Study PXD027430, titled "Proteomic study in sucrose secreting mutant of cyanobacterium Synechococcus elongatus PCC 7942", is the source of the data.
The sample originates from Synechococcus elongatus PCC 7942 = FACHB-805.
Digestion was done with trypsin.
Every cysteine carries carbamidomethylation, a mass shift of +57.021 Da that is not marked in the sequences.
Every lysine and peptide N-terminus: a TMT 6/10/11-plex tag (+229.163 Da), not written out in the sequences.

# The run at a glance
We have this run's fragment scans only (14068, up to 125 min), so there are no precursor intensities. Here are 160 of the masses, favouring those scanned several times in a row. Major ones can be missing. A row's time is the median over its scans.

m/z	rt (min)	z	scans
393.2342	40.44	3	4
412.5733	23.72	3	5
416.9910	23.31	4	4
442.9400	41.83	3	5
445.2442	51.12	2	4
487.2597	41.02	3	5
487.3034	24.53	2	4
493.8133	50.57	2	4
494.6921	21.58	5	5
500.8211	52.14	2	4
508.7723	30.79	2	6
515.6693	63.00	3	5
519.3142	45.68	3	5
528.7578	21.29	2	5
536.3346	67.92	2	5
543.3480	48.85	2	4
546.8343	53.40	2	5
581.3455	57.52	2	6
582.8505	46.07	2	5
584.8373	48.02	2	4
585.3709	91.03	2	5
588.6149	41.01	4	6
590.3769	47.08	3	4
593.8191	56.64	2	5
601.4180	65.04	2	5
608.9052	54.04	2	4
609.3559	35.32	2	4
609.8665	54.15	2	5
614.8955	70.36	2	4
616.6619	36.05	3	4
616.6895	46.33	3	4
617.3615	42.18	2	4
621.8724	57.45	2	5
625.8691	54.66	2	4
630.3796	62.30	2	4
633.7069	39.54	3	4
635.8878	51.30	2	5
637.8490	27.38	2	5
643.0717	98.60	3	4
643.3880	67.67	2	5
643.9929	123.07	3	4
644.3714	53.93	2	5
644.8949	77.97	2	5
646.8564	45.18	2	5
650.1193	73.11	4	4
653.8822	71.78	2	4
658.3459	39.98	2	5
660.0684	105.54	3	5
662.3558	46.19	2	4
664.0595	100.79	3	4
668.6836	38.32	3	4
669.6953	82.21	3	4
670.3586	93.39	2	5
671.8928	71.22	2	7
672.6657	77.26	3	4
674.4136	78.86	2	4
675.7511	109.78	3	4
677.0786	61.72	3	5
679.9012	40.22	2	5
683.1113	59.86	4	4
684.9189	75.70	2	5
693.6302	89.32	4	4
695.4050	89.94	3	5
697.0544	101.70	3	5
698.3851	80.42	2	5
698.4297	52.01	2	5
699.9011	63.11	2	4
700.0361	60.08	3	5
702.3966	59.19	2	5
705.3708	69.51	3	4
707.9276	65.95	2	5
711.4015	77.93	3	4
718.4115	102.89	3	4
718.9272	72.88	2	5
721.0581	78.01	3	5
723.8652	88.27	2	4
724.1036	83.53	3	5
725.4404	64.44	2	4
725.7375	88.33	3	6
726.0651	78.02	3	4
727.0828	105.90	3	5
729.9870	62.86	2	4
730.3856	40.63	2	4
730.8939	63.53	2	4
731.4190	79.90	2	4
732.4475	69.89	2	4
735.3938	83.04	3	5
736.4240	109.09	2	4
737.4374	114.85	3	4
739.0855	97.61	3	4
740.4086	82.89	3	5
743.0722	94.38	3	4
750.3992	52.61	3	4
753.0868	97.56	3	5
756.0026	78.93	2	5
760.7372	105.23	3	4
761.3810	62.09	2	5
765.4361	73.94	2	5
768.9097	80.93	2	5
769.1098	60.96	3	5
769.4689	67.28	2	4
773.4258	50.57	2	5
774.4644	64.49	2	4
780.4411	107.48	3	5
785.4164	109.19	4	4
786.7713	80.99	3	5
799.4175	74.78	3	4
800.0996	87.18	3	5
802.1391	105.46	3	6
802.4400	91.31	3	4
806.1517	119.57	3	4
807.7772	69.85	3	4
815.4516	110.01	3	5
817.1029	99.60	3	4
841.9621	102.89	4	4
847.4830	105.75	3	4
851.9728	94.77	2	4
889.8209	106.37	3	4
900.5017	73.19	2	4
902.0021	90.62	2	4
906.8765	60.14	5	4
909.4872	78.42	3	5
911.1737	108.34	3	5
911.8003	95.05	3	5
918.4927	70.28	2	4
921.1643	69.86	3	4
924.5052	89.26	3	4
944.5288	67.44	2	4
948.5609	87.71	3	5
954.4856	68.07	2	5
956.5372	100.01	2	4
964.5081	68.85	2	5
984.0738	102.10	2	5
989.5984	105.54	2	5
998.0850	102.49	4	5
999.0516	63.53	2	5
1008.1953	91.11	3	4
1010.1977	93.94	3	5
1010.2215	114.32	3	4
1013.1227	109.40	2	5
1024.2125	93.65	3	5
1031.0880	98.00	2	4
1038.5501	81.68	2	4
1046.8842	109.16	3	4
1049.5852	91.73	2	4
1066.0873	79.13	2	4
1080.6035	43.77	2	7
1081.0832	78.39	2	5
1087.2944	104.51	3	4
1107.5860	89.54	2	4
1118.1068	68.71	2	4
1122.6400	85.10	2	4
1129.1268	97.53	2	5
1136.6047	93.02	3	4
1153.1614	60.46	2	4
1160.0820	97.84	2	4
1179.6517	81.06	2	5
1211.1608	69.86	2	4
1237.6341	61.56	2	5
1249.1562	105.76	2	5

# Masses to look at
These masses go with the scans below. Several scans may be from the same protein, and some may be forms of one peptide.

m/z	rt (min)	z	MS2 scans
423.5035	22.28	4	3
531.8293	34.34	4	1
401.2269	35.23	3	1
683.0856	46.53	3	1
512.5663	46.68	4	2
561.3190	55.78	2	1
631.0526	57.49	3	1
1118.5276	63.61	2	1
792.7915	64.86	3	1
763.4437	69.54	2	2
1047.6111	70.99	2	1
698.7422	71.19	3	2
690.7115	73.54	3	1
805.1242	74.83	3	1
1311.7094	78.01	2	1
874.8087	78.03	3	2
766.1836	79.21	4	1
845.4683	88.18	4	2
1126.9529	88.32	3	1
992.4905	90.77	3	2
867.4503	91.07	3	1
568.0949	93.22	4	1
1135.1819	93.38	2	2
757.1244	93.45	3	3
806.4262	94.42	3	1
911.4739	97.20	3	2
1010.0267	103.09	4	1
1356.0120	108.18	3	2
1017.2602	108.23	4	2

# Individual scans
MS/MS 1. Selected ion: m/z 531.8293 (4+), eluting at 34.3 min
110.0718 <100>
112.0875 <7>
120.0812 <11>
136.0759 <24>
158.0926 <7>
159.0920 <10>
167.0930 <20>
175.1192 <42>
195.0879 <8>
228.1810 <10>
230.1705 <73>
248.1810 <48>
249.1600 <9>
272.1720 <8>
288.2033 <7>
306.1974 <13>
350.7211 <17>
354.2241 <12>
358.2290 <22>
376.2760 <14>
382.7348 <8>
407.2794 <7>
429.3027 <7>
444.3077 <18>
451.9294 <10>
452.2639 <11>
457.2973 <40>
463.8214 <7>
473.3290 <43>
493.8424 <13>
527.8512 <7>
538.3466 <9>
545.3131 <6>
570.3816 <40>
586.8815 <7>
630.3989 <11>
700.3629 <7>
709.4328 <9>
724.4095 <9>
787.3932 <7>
Assigned peaks: y1 = 376.28 | y2 = 473.33 | y4^2 = 444.31 | y5^2 = 493.84 | y6^2 = 586.88 | y7^2 = 630.40 | y9^2 = 709.43 | b1 = 358.23 | b2 = 457.30 | b3 = 570.38 | b4^2 = 354.22 | b5^2 = 382.73 | y3-NH3^2 = 407.28 | a2 = 429.30 | int(HG-CO) = 167.09 | int(HG) = 195.09 | immonium H = 110.07 | immonium W = 159.09 | intact tag = 230.17
Proposed sequence: QVIHGTSWVGKPK - firm

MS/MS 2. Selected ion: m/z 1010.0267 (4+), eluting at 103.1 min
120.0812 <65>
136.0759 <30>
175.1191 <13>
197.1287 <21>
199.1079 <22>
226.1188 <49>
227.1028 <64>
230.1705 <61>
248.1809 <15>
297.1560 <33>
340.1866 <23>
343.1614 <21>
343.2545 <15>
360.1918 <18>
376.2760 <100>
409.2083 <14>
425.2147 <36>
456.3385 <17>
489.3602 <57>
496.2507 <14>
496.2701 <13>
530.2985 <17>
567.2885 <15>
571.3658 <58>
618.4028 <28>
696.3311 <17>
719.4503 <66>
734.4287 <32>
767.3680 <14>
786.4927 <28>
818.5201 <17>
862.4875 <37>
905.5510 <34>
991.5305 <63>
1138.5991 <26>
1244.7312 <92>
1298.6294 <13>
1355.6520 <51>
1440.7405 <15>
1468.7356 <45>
Assigned peaks: y1 = 376.28 | y2 = 489.36 | y3 = 618.40 | y4 = 719.45 | y5 = 818.52 | y6 = 905.55 | y9 = 1244.73 | b1 = 343.25 | b2 = 456.34 | b3 = 571.37 | b4 = 734.43 | b5 = 862.49 | b6 = 991.53 | b7 = 1138.60 | b8 = 1298.63 | b9 = 1355.65 | b10 = 1468.74 | a10 = 1440.74 | int(PE-CO) = 199.11 | int(PQ) = 226.12 | int(PE) = 227.10 | int(PQA) = 297.16 | int(IPE) = 340.19 | int(AAEA) = 343.16 | int(PQAQ) = 425.21 | int(PQAQA) = 496.25 | int(PQAQAA) = 567.29 | immonium F = 120.08 | immonium Y = 136.08 | intact tag = 230.17
Proposed sequence: LIDYQEFCGIPQAQAAEAAATDSIPEISVTELK - firm

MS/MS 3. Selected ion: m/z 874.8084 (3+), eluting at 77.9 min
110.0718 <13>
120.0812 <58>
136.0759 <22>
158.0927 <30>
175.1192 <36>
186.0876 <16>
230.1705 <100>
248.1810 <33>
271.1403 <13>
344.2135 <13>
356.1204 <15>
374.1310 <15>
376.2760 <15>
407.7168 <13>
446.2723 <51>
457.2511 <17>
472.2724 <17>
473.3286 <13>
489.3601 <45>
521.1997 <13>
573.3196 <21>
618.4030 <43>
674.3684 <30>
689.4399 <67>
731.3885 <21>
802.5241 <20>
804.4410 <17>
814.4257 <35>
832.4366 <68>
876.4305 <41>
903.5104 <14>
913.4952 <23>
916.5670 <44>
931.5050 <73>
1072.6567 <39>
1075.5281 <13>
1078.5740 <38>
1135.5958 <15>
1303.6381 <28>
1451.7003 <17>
Assigned peaks: y2 = 489.36 | y3 = 618.40 | y4 = 689.44 | y5 = 802.52 | y6 = 916.57 | y8 = 1072.66 | b1 = 344.21 | b2 = 472.27 | b3 = 573.32 | b4 = 674.37 | b5 = 731.39 | b6 = 832.44 | b7 = 931.51 | b8 = 1078.57 | b9 = 1135.60 | b13 = 1451.70 | b6-H2O = 814.43 | b7-H2O = 913.50 | a6 = 804.44 | a7 = 903.51 | int(GVN) = 271.14 | immonium F = 120.08 | intact tag = 230.17
Proposed sequence: NQTTGTVFGGGSDVGVNLAEKL - firm

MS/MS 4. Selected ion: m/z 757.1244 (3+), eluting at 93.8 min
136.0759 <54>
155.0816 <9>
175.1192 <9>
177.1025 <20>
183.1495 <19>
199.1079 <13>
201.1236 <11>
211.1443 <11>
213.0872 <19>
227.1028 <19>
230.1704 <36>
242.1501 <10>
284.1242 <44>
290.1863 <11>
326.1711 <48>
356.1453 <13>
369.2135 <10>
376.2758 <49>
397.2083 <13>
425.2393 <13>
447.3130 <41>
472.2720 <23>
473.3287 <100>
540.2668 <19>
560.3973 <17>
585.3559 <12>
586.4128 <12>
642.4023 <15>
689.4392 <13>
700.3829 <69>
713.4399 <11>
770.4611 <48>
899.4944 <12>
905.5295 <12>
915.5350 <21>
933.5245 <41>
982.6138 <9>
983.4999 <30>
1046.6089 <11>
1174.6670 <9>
Assigned peaks: y1 = 376.28 | y2 = 473.33 | y3 = 586.41 | y7 = 982.61 | b4 = 642.40 | b5 = 713.44 | b6 = 770.46 | b7 = 933.52 | b8 = 1046.61 | b9 = 1174.67 | a7 = 905.53 | int(PDA) = 284.12 | int(LPD) = 326.17 | int(LPDA) = 397.21 | immonium Y = 136.08 | intact tag = 230.17
Proposed sequence: LVAEAGYIQLPDALLPK - firm
Probable co-eluting peptide: NQIDPGEPLDVDIYDLSPEELAK (4+), giving y2 = 447.31 | b2 = 472.27 | y3 = 560.40 | b3 = 585.36 | y4 = 689.44 | b4 = 700.38 | y6 = 915.54 | b7 = 983.50

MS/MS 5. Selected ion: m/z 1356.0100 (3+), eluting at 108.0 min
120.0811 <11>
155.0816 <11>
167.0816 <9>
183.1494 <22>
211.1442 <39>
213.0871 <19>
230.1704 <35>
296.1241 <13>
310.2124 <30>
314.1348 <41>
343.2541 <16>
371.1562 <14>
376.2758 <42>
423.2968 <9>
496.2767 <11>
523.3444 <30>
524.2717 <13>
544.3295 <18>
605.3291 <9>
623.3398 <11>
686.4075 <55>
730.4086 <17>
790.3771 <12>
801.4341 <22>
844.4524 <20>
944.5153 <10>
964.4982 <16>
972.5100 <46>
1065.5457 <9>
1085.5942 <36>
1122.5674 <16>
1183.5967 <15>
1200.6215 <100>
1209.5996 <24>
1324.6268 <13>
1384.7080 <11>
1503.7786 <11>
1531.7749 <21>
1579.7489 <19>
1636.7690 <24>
Assigned peaks: y1 = 376.28 | y2 = 523.34 | y3 = 686.41 | y4 = 801.43 | y5 = 964.50 | y6 = 1065.55 | y7 = 1122.57 | y8 = 1209.60 | y9 = 1324.63 | y12 = 1579.75 | y12^2 = 790.38 | y13 = 1636.77 | b1 = 343.25 | b3 = 544.33 | b4 = 730.41 | b5 = 844.45 | b6 = 972.51 | b7 = 1085.59 | b8 = 1200.62 | b10 = 1384.71 | b11 = 1531.77 | y6-H2O^2 = 524.27 | b8-NH3 = 1183.60 | a6 = 944.52 | a11 = 1503.78 | int(GP) = 155.08 | int(PL-CO) = 183.15 | int(PL) = 211.14 | int(DP) = 213.09 | int(PDT-H2O) = 296.12 | int(PLV) = 310.21 | int(PDT) = 314.13 | int(PGTD) = 371.16 | int(PLVL) = 423.30 | int(PDTPLV) = 623.34 | immonium F = 120.08 | intact tag = 230.17
Proposed sequence: ISNWNQIDPSFPDTPLVLYGPGTDSGTYDYFK - firm

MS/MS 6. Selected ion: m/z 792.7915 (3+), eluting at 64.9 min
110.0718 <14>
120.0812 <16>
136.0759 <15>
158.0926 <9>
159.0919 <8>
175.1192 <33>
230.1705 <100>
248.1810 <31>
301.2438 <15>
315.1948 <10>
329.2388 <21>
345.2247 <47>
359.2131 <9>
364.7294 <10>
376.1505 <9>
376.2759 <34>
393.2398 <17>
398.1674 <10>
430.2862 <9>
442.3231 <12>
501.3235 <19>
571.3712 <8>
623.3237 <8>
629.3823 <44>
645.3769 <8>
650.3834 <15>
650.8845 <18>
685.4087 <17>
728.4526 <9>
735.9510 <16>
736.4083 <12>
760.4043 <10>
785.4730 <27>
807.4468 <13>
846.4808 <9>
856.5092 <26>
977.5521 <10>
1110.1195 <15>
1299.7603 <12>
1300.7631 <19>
Assigned peaks: y1 = 175.12 | y3 = 345.22 | y13^2 = 846.48 | b1 = 329.24 | b2 = 442.32 | b5 = 685.41 | b7^2 = 571.37 | b10^2 = 735.95 | y1-NH3 = 158.09 | a1 = 301.24 | int(PYD) = 376.15 | int(GDKV) = 629.38 | immonium Y = 136.08 | intact tag = 230.17
Proposed sequence: VLAGDKVTVEVSPYDLGR - firm
Probable co-eluting peptide: ETYLALGVPGASVAEGVRK (3+), giving y1 = 376.28 | b3 = 623.32 | b4 = 736.41 | b5 = 807.45 | b7 = 977.55 | y11 = 1299.76

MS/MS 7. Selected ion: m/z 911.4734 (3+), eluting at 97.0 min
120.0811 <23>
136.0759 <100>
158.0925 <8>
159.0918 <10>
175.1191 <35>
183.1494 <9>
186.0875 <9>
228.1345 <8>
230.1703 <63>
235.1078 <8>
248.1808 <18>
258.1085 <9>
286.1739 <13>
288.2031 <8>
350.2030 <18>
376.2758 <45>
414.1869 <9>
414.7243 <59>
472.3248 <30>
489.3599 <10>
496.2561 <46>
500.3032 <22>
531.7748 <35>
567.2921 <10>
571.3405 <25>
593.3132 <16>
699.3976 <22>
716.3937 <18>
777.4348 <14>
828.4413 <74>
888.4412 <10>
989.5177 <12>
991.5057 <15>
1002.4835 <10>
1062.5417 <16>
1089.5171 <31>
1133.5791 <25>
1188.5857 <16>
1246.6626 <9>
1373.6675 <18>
Assigned peaks: y1 = 175.12 | y2 = 288.20 | y4 = 472.32 | y6 = 716.39 | y8 = 888.44 | y9 = 1002.48 | y10 = 1089.52 | y11 = 1188.59 | y13 = 1373.67 | b4 = 500.30 | b5 = 571.34 | b6 = 699.40 | b7 = 828.44 | b8 = 991.51 | b9 = 1062.54 | b10 = 1133.58 | b11 = 1246.66 | y1-NH3 = 158.09 | int(NA) = 186.09 | int(IN) = 228.13 | int(YA) = 235.11 | int(QE) = 258.11 | immonium Y = 136.08 | intact tag = 230.17
Proposed sequence: AGAAAQEYAALINAVSNGDEDALLR - firm

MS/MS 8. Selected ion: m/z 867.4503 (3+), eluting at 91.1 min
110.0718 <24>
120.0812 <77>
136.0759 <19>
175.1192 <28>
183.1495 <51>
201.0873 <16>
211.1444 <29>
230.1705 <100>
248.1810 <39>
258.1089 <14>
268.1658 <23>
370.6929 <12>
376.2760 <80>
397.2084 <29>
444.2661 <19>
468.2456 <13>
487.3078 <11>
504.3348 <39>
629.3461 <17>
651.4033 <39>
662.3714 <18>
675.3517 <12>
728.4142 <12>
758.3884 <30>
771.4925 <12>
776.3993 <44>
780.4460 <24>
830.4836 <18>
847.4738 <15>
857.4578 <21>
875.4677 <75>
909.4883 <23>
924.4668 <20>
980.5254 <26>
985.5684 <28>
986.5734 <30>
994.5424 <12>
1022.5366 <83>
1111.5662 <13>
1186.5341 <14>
Assigned peaks: y1 = 376.28 | y2 = 504.33 | y3 = 651.40 | y4 = 780.45 | y5 = 909.49 | y6 = 980.53 | y7 = 1111.57 | b2 = 444.27 | b5 = 675.35 | b6 = 776.40 | b7 = 875.47 | b8 = 1022.54 | y2-NH3 = 487.31 | b6-H2O = 758.39 | b7-H2O = 857.46 | a7 = 847.47 | a8 = 994.54 | int(PI-CO) = 183.15 | int(EA) = 201.09 | int(PI) = 211.14 | int(GEA) = 258.11 | int(PIG) = 268.17 | int(PIGE) = 397.21 | int(PIGEA) = 468.25 | immonium F = 120.08 | intact tag = 230.17
Proposed sequence: VDGSSTVFPIGEAMAEEFQK - firm

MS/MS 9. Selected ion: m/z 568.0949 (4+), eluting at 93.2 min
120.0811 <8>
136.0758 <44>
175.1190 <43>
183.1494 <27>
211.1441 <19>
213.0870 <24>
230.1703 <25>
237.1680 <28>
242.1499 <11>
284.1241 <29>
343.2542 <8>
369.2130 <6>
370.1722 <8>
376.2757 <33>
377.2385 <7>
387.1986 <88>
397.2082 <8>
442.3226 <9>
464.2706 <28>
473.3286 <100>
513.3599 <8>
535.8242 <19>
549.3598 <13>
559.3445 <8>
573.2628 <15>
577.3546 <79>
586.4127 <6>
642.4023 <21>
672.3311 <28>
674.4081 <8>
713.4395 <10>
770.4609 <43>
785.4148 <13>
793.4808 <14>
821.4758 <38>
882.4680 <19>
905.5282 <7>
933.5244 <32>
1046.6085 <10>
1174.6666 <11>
The same neutral mass as scan 4, in a different charge state. Shared peaks include that scan's b5, b6, b7, b8, b9, y1, y2 and y3.
Assigned peaks: y1 = 376.28 | y2 = 473.33 | y2^2 = 237.17 | y3 = 586.41 | b1 = 343.25 | b2 = 442.32 | b3 = 513.36 | b4 = 642.40 | b5 = 713.44 | b6 = 770.46 | b7 = 933.52 | b8 = 1046.61 | b9 = 1174.67 | a7 = 905.53 | int(PDA) = 284.12 | int(LPDA) = 397.21 | immonium Y = 136.08 | intact tag = 230.17
Proposed sequence: LVAEAGYIQLPDALLPK - firm
Probable co-eluting peptide: FSLPFPLVADPDR (3+), giving y1 = 175.12 | y3 = 387.20 | b2 = 464.27 | y5 = 573.26 | b3 = 577.35 | y6 = 672.33 | b4 = 674.41 | y7 = 785.41 | b5 = 821.48 | y8 = 882.47

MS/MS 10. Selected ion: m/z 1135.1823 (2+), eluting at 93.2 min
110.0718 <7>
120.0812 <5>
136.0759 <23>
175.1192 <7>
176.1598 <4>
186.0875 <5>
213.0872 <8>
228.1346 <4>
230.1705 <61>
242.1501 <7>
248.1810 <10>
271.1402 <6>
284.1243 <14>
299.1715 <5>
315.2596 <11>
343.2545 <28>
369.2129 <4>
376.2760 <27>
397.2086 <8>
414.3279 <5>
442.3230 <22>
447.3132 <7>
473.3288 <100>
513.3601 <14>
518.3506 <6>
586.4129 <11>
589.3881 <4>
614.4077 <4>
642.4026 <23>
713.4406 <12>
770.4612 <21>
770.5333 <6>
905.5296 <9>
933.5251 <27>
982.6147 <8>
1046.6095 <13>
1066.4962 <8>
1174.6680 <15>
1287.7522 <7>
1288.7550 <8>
Same neutral mass as scan 9, in a different charge state and at about the same time. Recurring here: scan 9's b5, b6, b7, b8, b9, y1, y2 and y3.
Assigned peaks: y1 = 376.28 | y2 = 473.33 | y3 = 586.41 | y5 = 770.53 | y7 = 982.61 | b1 = 343.25 | b2 = 442.32 | b3 = 513.36 | b4 = 642.40 | b5 = 713.44 | b6 = 770.46 | b7 = 933.53 | b8 = 1046.61 | b9 = 1174.67 | b10 = 1287.75 | a1 = 315.26 | a2 = 414.33 | a4 = 614.41 | a7 = 905.53 | int(PD) = 213.09 | int(IQ) = 242.15 | int(PDA) = 284.12 | int(LPDA) = 397.21 | immonium Y = 136.08 | intact tag = 230.17 | b10 13C = 1288.76
Proposed sequence: LVAEAGYIQLPDALLPK - firm

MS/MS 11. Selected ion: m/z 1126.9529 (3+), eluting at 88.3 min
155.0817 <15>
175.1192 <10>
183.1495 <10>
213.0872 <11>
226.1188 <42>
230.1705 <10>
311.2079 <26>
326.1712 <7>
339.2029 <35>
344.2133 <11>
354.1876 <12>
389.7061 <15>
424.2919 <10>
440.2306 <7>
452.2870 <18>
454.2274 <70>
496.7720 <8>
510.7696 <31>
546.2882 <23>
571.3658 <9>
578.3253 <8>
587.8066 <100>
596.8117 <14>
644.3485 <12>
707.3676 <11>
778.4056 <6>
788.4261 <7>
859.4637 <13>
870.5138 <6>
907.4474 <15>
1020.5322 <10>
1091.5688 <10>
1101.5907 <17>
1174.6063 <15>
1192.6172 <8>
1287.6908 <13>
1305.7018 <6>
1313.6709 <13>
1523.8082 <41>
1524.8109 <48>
Assigned peaks: y1 = 175.12 | y8 = 788.43 | y9 = 859.46 | y11 = 1101.59 | y13 = 1313.67 | y15 = 1523.81 | b1 = 344.21 | b3 = 578.33 | b4 = 707.37 | b4^2 = 354.19 | b5 = 778.41 | b5^2 = 389.71 | b6 = 907.45 | b6^2 = 454.23 | b7 = 1020.53 | b7^2 = 510.77 | b8 = 1091.57 | b8^2 = 546.29 | b9 = 1192.62 | b9^2 = 596.81 | b10 = 1305.70 | b9-H2O = 1174.61 | b9-H2O^2 = 587.81 | b10-H2O = 1287.69 | b10-H2O^2 = 644.35 | int(PG) = 155.08 | int(PD) = 213.09 | int(PGA) = 226.12 | int(LPD) = 326.17 | int(IPGA) = 339.20 | int(PGAIL) = 452.29 | intact tag = 230.17 | y15 13C = 1524.81
Proposed sequence: NPHEAEIATIPGAILVPLPDIEAGAGVETVR - firm

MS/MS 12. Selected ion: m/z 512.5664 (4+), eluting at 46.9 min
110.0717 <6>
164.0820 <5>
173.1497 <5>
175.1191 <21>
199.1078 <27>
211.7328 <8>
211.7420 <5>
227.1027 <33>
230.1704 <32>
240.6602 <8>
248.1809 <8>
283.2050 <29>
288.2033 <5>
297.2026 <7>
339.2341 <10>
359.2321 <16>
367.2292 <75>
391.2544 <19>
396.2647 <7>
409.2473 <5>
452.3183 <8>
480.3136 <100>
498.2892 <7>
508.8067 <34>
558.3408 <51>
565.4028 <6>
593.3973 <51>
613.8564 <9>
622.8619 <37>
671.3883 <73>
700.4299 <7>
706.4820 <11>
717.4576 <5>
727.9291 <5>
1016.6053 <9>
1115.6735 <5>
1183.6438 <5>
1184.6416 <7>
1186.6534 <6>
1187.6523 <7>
Assigned peaks: y1 = 175.12 | y4 = 717.46 | y4^2 = 359.23 | y7 = 1016.61 | y7^2 = 508.81 | y8 = 1115.67 | y8^2 = 558.34 | y9^2 = 622.86 | y10^2 = 671.39 | y11^2 = 727.93 | b1 = 367.23 | b2 = 480.31 | b2^2 = 240.66 | b3 = 593.40 | b3^2 = 297.20 | b4 = 706.48 | y4-NH3 = 700.43 | y9-H2O^2 = 613.86 | a1 = 339.23 | a2 = 452.32 | a3 = 565.40 | int(PE-CO) = 199.11 | int(PE) = 227.10 | immonium H = 110.07 | intact tag = 230.17
Proposed sequence: HLILPEVGLEGQKR - firm

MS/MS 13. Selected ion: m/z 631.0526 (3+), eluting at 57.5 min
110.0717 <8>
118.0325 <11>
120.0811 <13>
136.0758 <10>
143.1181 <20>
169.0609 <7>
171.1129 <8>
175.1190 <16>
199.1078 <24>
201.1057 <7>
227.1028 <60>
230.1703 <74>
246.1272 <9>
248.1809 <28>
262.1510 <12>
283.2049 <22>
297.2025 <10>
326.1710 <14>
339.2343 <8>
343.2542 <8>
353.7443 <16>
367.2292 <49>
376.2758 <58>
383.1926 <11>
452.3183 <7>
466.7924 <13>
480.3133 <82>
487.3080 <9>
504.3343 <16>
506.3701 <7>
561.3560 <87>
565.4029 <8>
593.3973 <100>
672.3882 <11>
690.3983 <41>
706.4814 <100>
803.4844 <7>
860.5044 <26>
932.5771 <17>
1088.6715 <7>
Relative to scan 12, this peptide measures about 156.10 Da lighter. Shared peaks include scan 12's b1, b2, b3, b3^2 and b4. Shifted by that mass: scan 12's y4 to 561.36 (y3 here), y7 to 860.50 (y6 here).
Assigned peaks: y1 = 376.28 | y2 = 504.33 | y3 = 561.36 | y4 = 690.40 | y5 = 803.48 | y6 = 860.50 | b1 = 367.23 | b2 = 480.31 | b3 = 593.40 | b3^2 = 297.20 | b4 = 706.48 | b4^2 = 353.74 | b6 = 932.58 | b6^2 = 466.79 | b8 = 1088.67 | y2-NH3 = 487.31 | y4-H2O = 672.39 | a1 = 339.23 | a2 = 452.32 | a3 = 565.40 | int(GL-CO) = 143.12 | int(GL) = 171.11 | int(PE-CO) = 199.11 | int(PE) = 227.10 | int(PEV) = 326.17 | int(PEVG) = 383.19 | immonium H = 110.07 | intact tag = 230.17
Proposed sequence: HLILPEVGLEGQK - firm

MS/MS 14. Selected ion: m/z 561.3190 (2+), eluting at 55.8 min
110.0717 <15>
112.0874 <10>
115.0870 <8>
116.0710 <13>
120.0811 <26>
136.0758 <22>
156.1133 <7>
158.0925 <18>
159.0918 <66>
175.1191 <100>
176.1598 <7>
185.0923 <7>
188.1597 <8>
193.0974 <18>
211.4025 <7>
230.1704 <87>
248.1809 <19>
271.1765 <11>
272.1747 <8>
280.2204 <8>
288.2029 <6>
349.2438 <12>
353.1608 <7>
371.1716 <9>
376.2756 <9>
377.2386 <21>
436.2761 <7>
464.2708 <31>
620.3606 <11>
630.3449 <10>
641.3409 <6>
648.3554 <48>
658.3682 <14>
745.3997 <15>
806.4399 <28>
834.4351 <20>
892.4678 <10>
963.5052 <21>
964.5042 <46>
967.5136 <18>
Assigned peaks: y1 = 175.12 | y2 = 288.20 | y5 = 658.37 | y6 = 745.40 | b1 = 377.24 | b2 = 464.27 | b4 = 648.36 | b5 = 834.44 | y1-NH3 = 158.09 | y2-NH3 = 271.18 | y5-NH3 = 641.34 | b4-H2O = 630.34 | a1 = 349.24 | a2 = 436.28 | a4 = 620.36 | a5 = 806.44 | int(SP) = 185.09 | int(PSW-H2O) = 353.16 | int(PSW) = 371.17 | immonium R-NH3 = 112.09 | immonium F = 120.08 | immonium W = 159.09 | intact tag = 230.17
Proposed sequence: FSPSWIR - firm

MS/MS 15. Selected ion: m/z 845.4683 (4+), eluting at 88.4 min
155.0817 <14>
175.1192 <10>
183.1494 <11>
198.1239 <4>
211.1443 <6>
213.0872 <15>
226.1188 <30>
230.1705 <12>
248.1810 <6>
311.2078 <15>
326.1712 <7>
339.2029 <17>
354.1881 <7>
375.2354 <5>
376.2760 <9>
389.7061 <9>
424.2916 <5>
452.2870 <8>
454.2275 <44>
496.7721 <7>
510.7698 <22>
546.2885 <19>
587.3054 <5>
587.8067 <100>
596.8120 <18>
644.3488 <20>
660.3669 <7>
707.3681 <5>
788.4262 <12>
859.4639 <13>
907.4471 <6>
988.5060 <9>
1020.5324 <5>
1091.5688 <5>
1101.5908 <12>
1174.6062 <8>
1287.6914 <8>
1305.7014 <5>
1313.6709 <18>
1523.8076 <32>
The same neutral mass as scan 11, at another charge and at about the same time. Recurring here: that scan's b9^2, b10, y1, y8, y9, y11, y13 and y15.
Assigned peaks: y1 = 175.12 | y3 = 375.24 | y6 = 660.37 | y8 = 788.43 | y9 = 859.46 | y10 = 988.51 | y11 = 1101.59 | y13 = 1313.67 | y15 = 1523.81 | b4 = 707.37 | b4^2 = 354.19 | b5^2 = 389.71 | b6 = 907.45 | b6^2 = 454.23 | b7 = 1020.53 | b7^2 = 510.77 | b8 = 1091.57 | b8^2 = 546.29 | b9^2 = 596.81 | b10 = 1305.70 | b9-H2O = 1174.61 | b9-H2O^2 = 587.81 | b10-H2O = 1287.69 | b10-H2O^2 = 644.35 | int(PG) = 155.08 | int(IP-CO) = 183.15 | int(IP) = 211.14 | int(PD) = 213.09 | int(PGA) = 226.12 | int(LPD) = 326.17 | int(IPGA) = 339.20 | int(PGAIL) = 452.29 | intact tag = 230.17
Proposed sequence: NPHEAEIATIPGAILVPLPDIEAGAGVETVR - firm

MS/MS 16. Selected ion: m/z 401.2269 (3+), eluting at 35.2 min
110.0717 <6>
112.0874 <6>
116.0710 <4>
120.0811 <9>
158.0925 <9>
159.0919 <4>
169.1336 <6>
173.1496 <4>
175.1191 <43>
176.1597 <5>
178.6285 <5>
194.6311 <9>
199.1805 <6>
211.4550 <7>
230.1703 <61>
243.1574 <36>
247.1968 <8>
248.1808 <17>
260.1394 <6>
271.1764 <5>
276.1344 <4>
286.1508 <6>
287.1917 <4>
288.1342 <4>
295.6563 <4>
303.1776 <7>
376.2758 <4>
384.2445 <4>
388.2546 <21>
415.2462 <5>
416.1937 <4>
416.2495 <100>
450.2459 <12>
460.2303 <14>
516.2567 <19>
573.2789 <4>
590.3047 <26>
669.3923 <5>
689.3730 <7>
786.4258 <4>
Assigned peaks: y1 = 175.12 | y7 = 786.43 | b1 = 416.25 | y1-NH3 = 158.09 | y2-NH3 = 271.18 | a1 = 388.25 | immonium R-NH3 = 112.09 | immonium W = 159.09 | intact tag = 230.17
Proposed sequence: WQQGQGLR - good

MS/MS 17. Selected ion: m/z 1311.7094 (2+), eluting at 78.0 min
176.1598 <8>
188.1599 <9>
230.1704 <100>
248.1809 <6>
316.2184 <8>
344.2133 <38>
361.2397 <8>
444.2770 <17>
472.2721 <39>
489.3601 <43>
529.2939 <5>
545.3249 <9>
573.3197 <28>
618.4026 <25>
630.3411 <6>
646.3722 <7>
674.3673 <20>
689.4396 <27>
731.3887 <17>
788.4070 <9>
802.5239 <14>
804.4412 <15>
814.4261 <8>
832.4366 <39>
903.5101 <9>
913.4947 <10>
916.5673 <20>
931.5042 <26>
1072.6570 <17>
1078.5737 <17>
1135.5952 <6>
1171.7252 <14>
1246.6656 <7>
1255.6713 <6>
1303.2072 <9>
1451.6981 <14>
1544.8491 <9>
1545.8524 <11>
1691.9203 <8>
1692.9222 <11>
Same neutral mass as scan 3, in a different charge state and at about the same time. The peaks in common include that scan's b9, b13, y2, y3, y4, y5, y6 and y8.
Assigned peaks: y2 = 489.36 | y3 = 618.40 | y4 = 689.44 | y5 = 802.52 | y6 = 916.57 | y8 = 1072.66 | y9 = 1171.73 | y14 = 1544.85 | y15 = 1691.92 | b1 = 344.21 | b2 = 472.27 | b3 = 573.32 | b4 = 674.37 | b5 = 731.39 | b6 = 832.44 | b7 = 931.50 | b8 = 1078.57 | b9 = 1135.60 | b13 = 1451.70 | b6-H2O = 814.43 | b7-H2O = 913.49 | a1 = 316.22 | a2 = 444.28 | a3 = 545.32 | a4 = 646.37 | a6 = 804.44 | a7 = 903.51 | parent-NH3^2 = 1303.21 | intact tag = 230.17 | y14 13C = 1545.85 | y15 13C = 1692.92
Proposed sequence: NQTTGTVFGGGSDVGVNLAEKL - firm

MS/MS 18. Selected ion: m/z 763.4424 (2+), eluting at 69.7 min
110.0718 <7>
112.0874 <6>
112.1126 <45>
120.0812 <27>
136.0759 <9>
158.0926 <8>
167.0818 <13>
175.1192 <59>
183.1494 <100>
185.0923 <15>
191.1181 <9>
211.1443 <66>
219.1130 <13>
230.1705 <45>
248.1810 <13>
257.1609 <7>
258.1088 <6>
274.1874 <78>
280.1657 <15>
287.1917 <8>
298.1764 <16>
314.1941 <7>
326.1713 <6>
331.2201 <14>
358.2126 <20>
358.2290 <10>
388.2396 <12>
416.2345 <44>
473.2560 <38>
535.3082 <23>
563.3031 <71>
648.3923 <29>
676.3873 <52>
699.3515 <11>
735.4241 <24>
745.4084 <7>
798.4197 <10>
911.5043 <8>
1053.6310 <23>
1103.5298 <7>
Assigned peaks: y1 = 175.12 | y2 = 274.19 | y9 = 1053.63 | b1 = 358.23 | b2 = 473.26 | b4 = 699.35 | b5 = 798.42 | b6 = 911.50 | y1-NH3 = 158.09 | y2-NH3 = 257.16 | int(PEV) = 326.17 | immonium R-NH3 = 112.09 | intact tag = 230.17
Proposed sequence: QDPEVLLIDVR - firm

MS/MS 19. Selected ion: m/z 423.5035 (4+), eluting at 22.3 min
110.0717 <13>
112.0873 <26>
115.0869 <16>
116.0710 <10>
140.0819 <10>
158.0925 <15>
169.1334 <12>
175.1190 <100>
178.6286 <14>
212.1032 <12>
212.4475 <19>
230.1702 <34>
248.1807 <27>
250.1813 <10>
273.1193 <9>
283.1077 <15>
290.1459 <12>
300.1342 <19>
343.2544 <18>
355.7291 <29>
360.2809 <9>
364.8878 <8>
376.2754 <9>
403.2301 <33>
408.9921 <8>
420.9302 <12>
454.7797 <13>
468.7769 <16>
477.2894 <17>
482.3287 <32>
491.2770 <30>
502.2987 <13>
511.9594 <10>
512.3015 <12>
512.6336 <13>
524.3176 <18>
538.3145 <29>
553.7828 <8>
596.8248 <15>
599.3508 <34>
Assigned peaks: y1 = 175.12 | y2 = 290.15 | y3 = 403.23 | y4 = 502.30 | y5 = 599.35 | y8^2 = 491.28 | y10^2 = 596.82 | b1 = 343.25 | b2^2 = 250.18 | b4^2 = 355.73 | b6^2 = 468.78 | b7^3 = 364.89 | y1-NH3 = 158.09 | y2-NH3 = 273.12 | b2-NH3 = 482.33 | b7-NH3^2 = 538.31 | int(PN) = 212.10 | immonium R-NH3 = 112.09 | intact tag = 230.17
Proposed sequence: LRPNPERPVIDR - firm

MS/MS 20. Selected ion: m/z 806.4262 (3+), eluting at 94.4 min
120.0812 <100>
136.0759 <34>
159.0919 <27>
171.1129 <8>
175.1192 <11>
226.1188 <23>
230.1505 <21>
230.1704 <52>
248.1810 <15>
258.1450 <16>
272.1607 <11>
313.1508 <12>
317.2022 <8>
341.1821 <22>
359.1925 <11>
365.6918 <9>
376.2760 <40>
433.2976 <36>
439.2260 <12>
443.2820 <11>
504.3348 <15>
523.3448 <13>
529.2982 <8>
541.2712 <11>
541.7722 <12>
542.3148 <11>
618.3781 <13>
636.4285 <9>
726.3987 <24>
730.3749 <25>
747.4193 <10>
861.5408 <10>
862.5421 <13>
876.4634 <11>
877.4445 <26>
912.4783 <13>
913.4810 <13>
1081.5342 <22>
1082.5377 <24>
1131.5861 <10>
Assigned peaks: y1 = 376.28 | y2 = 433.30 | y3 = 504.33 | y4 = 618.38 | y5 = 747.42 | y6 = 876.46 | b1 = 317.20 | b4 = 542.31 | b6 = 730.37 | b7 = 877.44 | b9 = 1081.53 | a3 = 443.28 | int(GL) = 171.11 | int(PGA) = 226.12 | immonium F = 120.08 | immonium Y = 136.08 | intact tag = 230.17 | b9 13C = 1082.54
Proposed sequence: SPGAMGFFGLAYLEENAGK - firm
Probable co-eluting peptide: VNPGEWFALPQSPQLFK (3+), giving y2 = 523.34 | y3 = 636.43 | b5 = 726.40 | y5 = 861.54 | b6 = 912.48

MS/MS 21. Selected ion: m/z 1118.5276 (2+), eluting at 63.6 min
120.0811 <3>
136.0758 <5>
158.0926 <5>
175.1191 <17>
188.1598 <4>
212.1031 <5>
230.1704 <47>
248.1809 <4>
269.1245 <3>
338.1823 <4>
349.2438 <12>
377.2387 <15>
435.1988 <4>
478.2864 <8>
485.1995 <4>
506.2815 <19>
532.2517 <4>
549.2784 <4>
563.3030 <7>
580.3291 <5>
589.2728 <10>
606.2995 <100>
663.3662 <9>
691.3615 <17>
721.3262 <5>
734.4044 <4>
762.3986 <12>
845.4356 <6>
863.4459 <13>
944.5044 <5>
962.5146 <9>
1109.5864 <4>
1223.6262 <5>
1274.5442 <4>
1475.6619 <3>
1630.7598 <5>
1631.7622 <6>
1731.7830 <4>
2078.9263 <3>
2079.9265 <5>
Assigned peaks: y1 = 175.12 | y2 = 338.18 | y4 = 549.28 | y5 = 606.30 | y6 = 721.33 | y10 = 1274.54 | b1 = 377.24 | b2 = 506.28 | b3 = 563.30 | b4 = 691.36 | b5 = 762.40 | b6 = 863.45 | b7 = 962.51 | b8 = 1109.59 | b9 = 1223.63 | b12 = 1630.76 | y1-NH3 = 158.09 | y3-NH3 = 435.20 | y4-NH3 = 532.25 | y5-NH3 = 589.27 | b6-H2O = 845.44 | b7-H2O = 944.50 | a1 = 349.24 | a2 = 478.29 | a4 = 663.37 | a5 = 734.40 | int(PN) = 212.10 | int(GPN) = 269.12 | immonium F = 120.08 | immonium Y = 136.08 | intact tag = 230.17 | b12 13C = 1631.76
Proposed sequence: FEGQATVFNYEDGPNYR - firm

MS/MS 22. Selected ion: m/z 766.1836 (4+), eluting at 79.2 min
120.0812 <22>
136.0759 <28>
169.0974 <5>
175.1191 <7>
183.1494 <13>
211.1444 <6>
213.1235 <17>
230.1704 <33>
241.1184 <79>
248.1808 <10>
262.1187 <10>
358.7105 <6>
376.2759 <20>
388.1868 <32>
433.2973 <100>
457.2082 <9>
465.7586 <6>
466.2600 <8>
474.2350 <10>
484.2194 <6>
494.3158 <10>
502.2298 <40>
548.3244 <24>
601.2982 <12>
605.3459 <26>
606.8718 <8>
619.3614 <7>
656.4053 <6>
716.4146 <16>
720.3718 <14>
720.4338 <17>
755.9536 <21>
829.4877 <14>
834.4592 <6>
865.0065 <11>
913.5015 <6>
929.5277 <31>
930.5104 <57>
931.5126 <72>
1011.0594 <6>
Assigned peaks: y1 = 376.28 | y2 = 433.30 | b5^2 = 494.32 | b7^2 = 606.87 | b8^2 = 656.41 | b9^2 = 720.43 | b10^2 = 755.95 | b12^2 = 865.01 | b13^2 = 929.53 | b14^2 = 1011.06 | immonium F = 120.08 | immonium Y = 136.08 | intact tag = 230.17
Proposed sequence: SALEKPQVQAFAEYLVNPANGK - good

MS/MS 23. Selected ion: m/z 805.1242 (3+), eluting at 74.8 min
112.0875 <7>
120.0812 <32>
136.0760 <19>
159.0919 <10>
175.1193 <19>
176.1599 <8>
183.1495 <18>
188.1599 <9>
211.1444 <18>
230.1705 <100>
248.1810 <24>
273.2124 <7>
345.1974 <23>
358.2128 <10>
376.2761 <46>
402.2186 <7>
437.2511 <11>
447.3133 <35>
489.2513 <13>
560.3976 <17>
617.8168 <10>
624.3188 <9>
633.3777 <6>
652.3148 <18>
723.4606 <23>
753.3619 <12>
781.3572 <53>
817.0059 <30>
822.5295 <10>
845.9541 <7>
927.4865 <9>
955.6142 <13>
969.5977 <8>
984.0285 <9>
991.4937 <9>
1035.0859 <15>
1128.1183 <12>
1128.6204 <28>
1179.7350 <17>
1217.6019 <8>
Assigned peaks: y1 = 376.28 | y2 = 447.31 | y3 = 560.40 | y4 = 723.46 | y5 = 822.53 | y6 = 969.60 | y8 = 1179.74 | y12^2 = 817.01 | y16^2 = 1035.09 | b1 = 345.20 | b2 = 402.22 | b3 = 489.25 | b4 = 652.31 | b5 = 781.36 | b7 = 991.49 | b9^2 = 617.82 | b13^2 = 845.95 | b14^2 = 927.49 | b15^2 = 984.03 | b9-NH3 = 1217.60 | a4 = 624.32 | a5 = 753.36 | int(PL-CO) = 183.15 | int(PL) = 211.14 | int(PLF) = 358.21 | immonium R-NH3 = 112.09 | immonium F = 120.08 | immonium Y = 136.08 | intact tag = 230.17
Proposed sequence: DGSYEPLSRPLFVYIAK - firm

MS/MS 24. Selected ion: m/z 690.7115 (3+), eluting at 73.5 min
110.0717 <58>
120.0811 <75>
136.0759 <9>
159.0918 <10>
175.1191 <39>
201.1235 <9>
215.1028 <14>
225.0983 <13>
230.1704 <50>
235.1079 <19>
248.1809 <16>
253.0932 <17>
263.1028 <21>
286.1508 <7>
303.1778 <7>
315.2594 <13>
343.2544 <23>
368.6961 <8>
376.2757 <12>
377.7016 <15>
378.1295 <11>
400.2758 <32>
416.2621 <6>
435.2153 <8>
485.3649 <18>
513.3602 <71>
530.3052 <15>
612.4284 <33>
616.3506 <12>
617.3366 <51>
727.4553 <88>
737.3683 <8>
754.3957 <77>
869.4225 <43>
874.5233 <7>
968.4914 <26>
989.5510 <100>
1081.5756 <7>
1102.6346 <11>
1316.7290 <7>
Assigned peaks: y1 = 175.12 | y2 = 303.18 | y3 = 416.26 | y4 = 530.31 | y5 = 617.34 | y6 = 754.40 | y6^2 = 377.70 | y7 = 869.42 | y7^2 = 435.22 | y8 = 968.49 | y9 = 1081.58 | b1 = 343.25 | b2 = 400.28 | b3 = 513.36 | b4 = 612.43 | b5 = 727.46 | b6 = 874.52 | b7 = 989.55 | b8 = 1102.63 | b10 = 1316.73 | y2-NH3 = 286.15 | y6-NH3 = 737.37 | y6-H2O^2 = 368.70 | a1 = 315.26 | a3 = 485.36 | int(VD) = 215.10 | int(HS) = 225.10 | int(DF-CO) = 235.11 | int(DH) = 253.09 | int(DF) = 263.10 | int(DFD) = 378.13 | immonium H = 110.07 | immonium F = 120.08 | intact tag = 230.17
Proposed sequence: IGIVDFDIVDHSNLQR - firm

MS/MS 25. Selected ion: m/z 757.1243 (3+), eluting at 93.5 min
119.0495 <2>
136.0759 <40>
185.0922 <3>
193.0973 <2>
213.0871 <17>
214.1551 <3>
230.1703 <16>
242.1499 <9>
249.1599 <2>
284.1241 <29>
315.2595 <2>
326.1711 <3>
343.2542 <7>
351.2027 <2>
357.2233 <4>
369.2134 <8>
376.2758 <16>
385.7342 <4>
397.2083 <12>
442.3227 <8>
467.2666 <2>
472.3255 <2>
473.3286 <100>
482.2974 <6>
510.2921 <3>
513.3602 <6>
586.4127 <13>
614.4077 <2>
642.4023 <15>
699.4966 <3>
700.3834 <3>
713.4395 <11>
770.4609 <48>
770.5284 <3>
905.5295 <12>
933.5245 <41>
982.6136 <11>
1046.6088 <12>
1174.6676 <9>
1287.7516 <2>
The same precursor as scan 4 and at about the same time. The peaks in common include scan 4's b6, b7, b8, b9, y1, y2, y3 and y7.
Assigned peaks: y1 = 376.28 | y2 = 473.33 | y3 = 586.41 | y4 = 699.50 | y5 = 770.53 | y7 = 982.61 | b1 = 343.25 | b2 = 442.32 | b3 = 513.36 | b4 = 642.40 | b5 = 713.44 | b6 = 770.46 | b7 = 933.52 | b8 = 1046.61 | b9 = 1174.67 | b10 = 1287.75 | a1 = 315.26 | a4 = 614.41 | a7 = 905.53 | int(PD-CO) = 185.09 | int(PD) = 213.09 | int(IQ-CO) = 214.16 | int(IQ) = 242.15 | int(PDA) = 284.12 | int(LPD) = 326.17 | int(LPDA) = 397.21 | int(PDALL) = 510.29 | immonium Y = 136.08 | intact tag = 230.17
Proposed sequence: LVAEAGYIQLPDALLPK - firm

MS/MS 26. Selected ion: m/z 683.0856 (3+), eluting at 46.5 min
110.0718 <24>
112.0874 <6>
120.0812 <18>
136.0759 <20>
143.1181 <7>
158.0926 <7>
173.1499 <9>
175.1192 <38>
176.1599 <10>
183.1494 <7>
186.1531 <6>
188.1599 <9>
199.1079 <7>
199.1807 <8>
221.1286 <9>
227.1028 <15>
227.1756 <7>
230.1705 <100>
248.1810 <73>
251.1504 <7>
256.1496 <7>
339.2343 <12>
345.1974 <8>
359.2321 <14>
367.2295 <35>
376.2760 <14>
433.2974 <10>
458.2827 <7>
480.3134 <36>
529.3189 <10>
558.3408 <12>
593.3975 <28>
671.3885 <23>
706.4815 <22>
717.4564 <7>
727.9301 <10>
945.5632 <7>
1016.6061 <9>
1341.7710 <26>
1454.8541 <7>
Same neutral mass as scan 12, in a different charge state and at about the same time. The peaks in common include that scan's b4, y1, y4, y4^2, y7, y8^2, y10^2 and y11^2.
Assigned peaks: y1 = 175.12 | y4 = 717.46 | y4^2 = 359.23 | y7 = 1016.61 | y8^2 = 558.34 | y10 = 1341.77 | y10^2 = 671.39 | y11 = 1454.85 | y11^2 = 727.93 | b1 = 367.23 | b2 = 480.31 | b3 = 593.40 | b4 = 706.48 | y1-NH3 = 158.09 | a1 = 339.23 | int(PE-CO) = 199.11 | int(LI-CO) = 199.18 | int(PE) = 227.10 | int(LI) = 227.18 | immonium H = 110.07 | immonium R-NH3 = 112.09 | intact tag = 230.17
Proposed sequence: HLILPEVGLEGQKR - firm

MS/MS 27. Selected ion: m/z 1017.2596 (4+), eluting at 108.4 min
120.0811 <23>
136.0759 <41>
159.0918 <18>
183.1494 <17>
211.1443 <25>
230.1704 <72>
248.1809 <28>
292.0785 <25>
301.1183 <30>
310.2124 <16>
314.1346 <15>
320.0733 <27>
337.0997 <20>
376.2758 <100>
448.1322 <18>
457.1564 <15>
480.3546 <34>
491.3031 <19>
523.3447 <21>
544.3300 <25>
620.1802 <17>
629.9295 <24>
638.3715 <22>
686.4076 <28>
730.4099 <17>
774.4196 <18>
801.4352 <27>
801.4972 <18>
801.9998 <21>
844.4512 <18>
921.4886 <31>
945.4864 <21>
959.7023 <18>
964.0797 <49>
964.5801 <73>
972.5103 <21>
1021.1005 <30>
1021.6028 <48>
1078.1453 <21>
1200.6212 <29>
The same neutral mass as scan 5, in a different charge state and at about the same time. Shared peaks include that scan's b4, b5, b6, b8, y1, y2, y3 and y4.
Assigned peaks: y1 = 376.28 | y2 = 523.34 | y3 = 686.41 | y4 = 801.44 | b3 = 544.33 | b4 = 730.41 | b5 = 844.45 | b6 = 972.51 | b8 = 1200.62 | int(PLV) = 310.21 | int(PDT) = 314.13 | immonium F = 120.08 | immonium Y = 136.08 | immonium W = 159.09 | intact tag = 230.17
Proposed sequence: ISNWNQIDPSFPDTPLVLYGPGTDSGTYDYFK - good

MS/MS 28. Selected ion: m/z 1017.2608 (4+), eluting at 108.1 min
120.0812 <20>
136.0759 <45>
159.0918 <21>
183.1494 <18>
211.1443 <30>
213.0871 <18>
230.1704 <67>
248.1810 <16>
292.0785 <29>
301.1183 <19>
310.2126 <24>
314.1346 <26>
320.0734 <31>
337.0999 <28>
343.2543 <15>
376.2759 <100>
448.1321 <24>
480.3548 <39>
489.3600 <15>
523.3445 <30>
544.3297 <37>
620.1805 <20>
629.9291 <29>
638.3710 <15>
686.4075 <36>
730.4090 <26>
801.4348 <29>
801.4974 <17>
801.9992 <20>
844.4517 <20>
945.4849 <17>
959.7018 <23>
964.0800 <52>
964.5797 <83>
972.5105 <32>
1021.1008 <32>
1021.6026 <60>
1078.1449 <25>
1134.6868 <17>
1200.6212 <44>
Same precursor as scan 27 and at about the same time. Recurring here: scan 27's b4, b5, b6, b8, y1, y2, y3 and y4.
Assigned peaks: y1 = 376.28 | y2 = 523.34 | y3 = 686.41 | y4 = 801.43 | b1 = 343.25 | b3 = 544.33 | b4 = 730.41 | b5 = 844.45 | b6 = 972.51 | b8 = 1200.62 | int(PLV) = 310.21 | int(PDT) = 314.13 | immonium F = 120.08 | immonium Y = 136.08 | immonium W = 159.09 | intact tag = 230.17
Proposed sequence: ISNWNQIDPSFPDTPLVLYGPGTDSGTYDYFK - good

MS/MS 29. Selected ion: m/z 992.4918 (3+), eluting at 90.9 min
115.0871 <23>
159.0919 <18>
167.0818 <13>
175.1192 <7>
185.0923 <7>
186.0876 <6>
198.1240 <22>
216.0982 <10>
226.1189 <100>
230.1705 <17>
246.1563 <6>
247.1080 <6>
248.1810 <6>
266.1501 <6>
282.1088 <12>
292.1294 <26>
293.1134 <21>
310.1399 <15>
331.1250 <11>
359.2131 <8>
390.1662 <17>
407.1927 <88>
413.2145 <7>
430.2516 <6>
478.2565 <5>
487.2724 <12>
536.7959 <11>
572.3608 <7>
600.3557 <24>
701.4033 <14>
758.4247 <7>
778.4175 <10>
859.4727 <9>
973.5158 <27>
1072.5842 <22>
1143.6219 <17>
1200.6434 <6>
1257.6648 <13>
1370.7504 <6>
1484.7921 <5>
Assigned peaks: y2 = 310.14 | y3 = 407.19 | b1 = 359.21 | b2 = 430.25 | b3 = 487.27 | b4 = 600.36 | b5 = 701.40 | b6 = 758.42 | b7 = 859.47 | b8 = 973.52 | b9 = 1072.58 | b10 = 1143.62 | b11 = 1200.64 | b12 = 1257.66 | b13 = 1370.75 | b14 = 1484.79 | y2-H2O = 292.13 | y2-NH3 = 293.11 | y3-NH3 = 390.17 | a4 = 572.36 | int(PS-H2O) = 167.08 | int(PS) = 185.09 | int(NA) = 186.09 | int(PQ-CO) = 198.12 | int(TN) = 216.10 | int(PQ) = 226.12 | int(SQD) = 331.13 | immonium W = 159.09 | intact tag = 230.17
Proposed sequence: EAGITGTNVAGGINAWSQDVDPSVPQY - firm

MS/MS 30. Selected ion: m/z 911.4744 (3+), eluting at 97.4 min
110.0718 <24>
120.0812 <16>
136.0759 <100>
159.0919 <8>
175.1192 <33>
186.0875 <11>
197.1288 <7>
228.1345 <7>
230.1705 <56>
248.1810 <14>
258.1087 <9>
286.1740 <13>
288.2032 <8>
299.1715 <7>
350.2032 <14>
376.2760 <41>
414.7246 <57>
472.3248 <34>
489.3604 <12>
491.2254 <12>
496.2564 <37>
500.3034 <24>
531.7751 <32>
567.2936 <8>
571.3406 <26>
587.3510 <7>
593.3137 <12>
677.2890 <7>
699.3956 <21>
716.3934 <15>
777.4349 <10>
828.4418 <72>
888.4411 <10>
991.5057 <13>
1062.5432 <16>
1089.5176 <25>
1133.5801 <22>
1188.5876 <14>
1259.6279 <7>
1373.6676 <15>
The same precursor as scan 7 and at about the same time. Recurring here: scan 7's y1, y2, y4, y6, y8, y10, y11 and y13.
Assigned peaks: y1 = 175.12 | y2 = 288.20 | y4 = 472.32 | y5 = 587.35 | y6 = 716.39 | y8 = 888.44 | y10 = 1089.52 | y11 = 1188.59 | y12 = 1259.63 | y13 = 1373.67 | b4 = 500.30 | b5 = 571.34 | b6 = 699.40 | b7 = 828.44 | b8 = 991.51 | b9 = 1062.54 | b10 = 1133.58 | int(NA) = 186.09 | int(IN) = 228.13 | int(QE) = 258.11 | int(INA) = 299.17 | immonium Y = 136.08 | intact tag = 230.17
Proposed sequence: AGAAAQEYAALINAVSNGDEDALLR - firm

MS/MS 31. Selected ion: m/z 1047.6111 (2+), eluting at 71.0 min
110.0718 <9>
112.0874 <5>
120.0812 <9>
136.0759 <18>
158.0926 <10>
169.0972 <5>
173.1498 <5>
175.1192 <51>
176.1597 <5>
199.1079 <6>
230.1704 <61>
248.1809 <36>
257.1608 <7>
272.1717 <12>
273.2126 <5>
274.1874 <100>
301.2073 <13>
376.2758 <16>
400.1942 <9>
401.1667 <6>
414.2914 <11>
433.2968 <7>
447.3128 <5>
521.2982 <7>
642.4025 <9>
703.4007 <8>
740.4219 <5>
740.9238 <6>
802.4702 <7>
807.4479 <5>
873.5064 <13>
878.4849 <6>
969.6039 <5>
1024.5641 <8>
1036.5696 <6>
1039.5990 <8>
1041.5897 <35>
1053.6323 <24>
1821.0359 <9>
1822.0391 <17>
Relative to scan 18, this peptide measures about 568.34 Da heavier. Shared peaks include scan 18's y1, y2 and y9. Moved by the same mass: that scan's b2 to 1041.59 (b7 here).
Assigned peaks: y1 = 175.12 | y2 = 274.19 | y9 = 1053.63 | b1 = 301.21 | b2 = 414.29 | b4 = 642.40 | b7 = 1041.59 | b11^2 = 740.42 | b14 = 1821.04 | y1-NH3 = 158.09 | y2-NH3 = 257.16 | b7-NH3 = 1024.56 | a1 = 273.21 | int(DRQ) = 400.19 | immonium R-NH3 = 112.09 | intact tag = 230.17 | b11^2 13C = 740.92 | b14 13C = 1822.04
Proposed sequence: AILDRQDPEVLLIDVR - good

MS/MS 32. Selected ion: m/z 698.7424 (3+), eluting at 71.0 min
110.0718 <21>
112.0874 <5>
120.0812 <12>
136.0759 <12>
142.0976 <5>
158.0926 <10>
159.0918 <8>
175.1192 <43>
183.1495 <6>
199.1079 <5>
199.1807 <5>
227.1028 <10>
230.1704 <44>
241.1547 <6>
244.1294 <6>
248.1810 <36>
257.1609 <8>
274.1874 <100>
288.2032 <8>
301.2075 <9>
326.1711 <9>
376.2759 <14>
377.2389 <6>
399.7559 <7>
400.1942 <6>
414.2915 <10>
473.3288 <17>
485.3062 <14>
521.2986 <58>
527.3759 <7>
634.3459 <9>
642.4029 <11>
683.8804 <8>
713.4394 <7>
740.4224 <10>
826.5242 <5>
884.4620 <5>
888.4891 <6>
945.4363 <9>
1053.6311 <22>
The same neutral mass as scan 31, at another charge and at about the same time. Shared peaks include that scan's b1, b2, b4, b11^2, y1, y2 and y9.
Assigned peaks: y1 = 175.12 | y2 = 274.19 | y9 = 1053.63 | b1 = 301.21 | b2 = 414.29 | b3 = 527.38 | b4 = 642.40 | b5^2 = 399.76 | b7^2 = 521.30 | b9^2 = 634.35 | b10^2 = 683.88 | b11^2 = 740.42 | y1-NH3 = 158.09 | y2-NH3 = 257.16 | int(PE-CO) = 199.11 | int(PE) = 227.10 | int(PEV) = 326.17 | int(DRQ) = 400.19 | immonium R-NH3 = 112.09 | intact tag = 230.17
Proposed sequence: AILDRQDPEVLLIDVR - firm

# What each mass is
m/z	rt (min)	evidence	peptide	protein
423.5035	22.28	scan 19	LRPNPERPVIDR	Rhodanese-like (Q31RX9)
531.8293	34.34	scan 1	QVIHGTSWVGKPK	Rhodanese-like (Q31RX9)
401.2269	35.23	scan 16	WQQGQGLR	Uncharacterized protein (Q31MB3)
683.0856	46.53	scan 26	HLILPEVGLEGQKR	Rhodanese-like (Q31RX9)
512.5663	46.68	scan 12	HLILPEVGLEGQKR	Rhodanese-like (Q31RX9)
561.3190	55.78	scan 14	FSPSWIR	Uncharacterized protein (Q31MB3)
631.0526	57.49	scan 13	HLILPEVGLEGQK	Rhodanese-like (Q31RX9)
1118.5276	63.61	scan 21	FEGQATVFNYEDGPNYR	Rhodanese-like (Q31RX9)
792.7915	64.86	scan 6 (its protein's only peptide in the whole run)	VLAGDKVTVEVSPYDLGR	Translation initiation factor IF-1 (Q935Y0) (rests on one peptide)
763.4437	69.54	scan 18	QDPEVLLIDVR	Rhodanese-like (Q31RX9)
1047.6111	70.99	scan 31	AILDRQDPEVLLIDVR	Rhodanese-like (Q31RX9)
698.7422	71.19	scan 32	AILDRQDPEVLLIDVR	Rhodanese-like (Q31RX9)
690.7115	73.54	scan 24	IGIVDFDIVDHSNLQR	Rhodanese-like (Q31RX9)
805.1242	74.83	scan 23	DGSYEPLSRPLFVYIAK	Phosphate-binding protein (Q31KE5)
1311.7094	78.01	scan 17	NQTTGTVFGGGSDVGVNLAEKL	Phosphate-binding protein (Q31KE5)
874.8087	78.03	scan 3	NQTTGTVFGGGSDVGVNLAEKL	Phosphate-binding protein (Q31KE5)
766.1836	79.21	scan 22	SALEKPQVQAFAEYLVNPANGK	Phosphate-binding protein (Q31KE5)
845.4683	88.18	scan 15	NPHEAEIATIPGAILVPLPDIEAGAGVETVR	Rhodanese-like (Q31RX9)
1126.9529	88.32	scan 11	NPHEAEIATIPGAILVPLPDIEAGAGVETVR	Rhodanese-like (Q31RX9)
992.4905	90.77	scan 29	EAGITGTNVAGGINAWSQDVDPSVPQY	Rhodanese-like (Q31RX9)
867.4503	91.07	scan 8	VDGSSTVFPIGEAMAEEFQK	Phosphate-binding protein (Q31KE5)
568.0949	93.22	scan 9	LVAEAGYIQLPDALLPK	Phosphate-binding protein (Q31KE5)
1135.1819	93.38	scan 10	LVAEAGYIQLPDALLPK	Phosphate-binding protein (Q31KE5)
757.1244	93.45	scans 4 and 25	LVAEAGYIQLPDALLPK	Phosphate-binding protein (Q31KE5)
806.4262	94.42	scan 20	SPGAMGFFGLAYLEENAGK	Phosphate-binding protein (Q31KE5)
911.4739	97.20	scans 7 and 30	AGAAAQEYAALINAVSNGDEDALLR	Uncharacterized protein (Q31MB3)
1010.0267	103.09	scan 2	LIDYQEFCGIPQAQAAEAAATDSIPEISVTELK	Rhodanese-like (Q31RX9)
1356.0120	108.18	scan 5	ISNWNQIDPSFPDTPLVLYGPGTDSGTYDYFK	Phosphate-binding protein (Q31KE5)
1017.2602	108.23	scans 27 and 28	ISNWNQIDPSFPDTPLVLYGPGTDSGTYDYFK	Phosphate-binding protein (Q31KE5)

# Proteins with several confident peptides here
- Scans 1, 2, 11, 12, 13, 15, 18, 19, 21, 24, 26, 29, 31 and 32: 11 peptides of Rhodanese-like (Synpcc7942_0158, Q31RX9). These scans cover residues 22-35, 65-93, 164-180, 246-337 and 365-391 of its 391 residues.
- Scans 3, 4, 5, 8, 9, 10, 17, 20, 22, 23, 25, 27 and 28: 7 peptides of Phosphate-binding protein (Synpcc7942_2444, Q31KE5). These scans cover residues 43-62, 153-184, 213-231, 254-309 and 316-337 of its 337 residues.
- Scans 7, 14, 16 and 30: 3 peptides of Uncharacterized protein (Synpcc7942_1776, Q31MB3). These scans cover residues 7-46 of its 85 residues.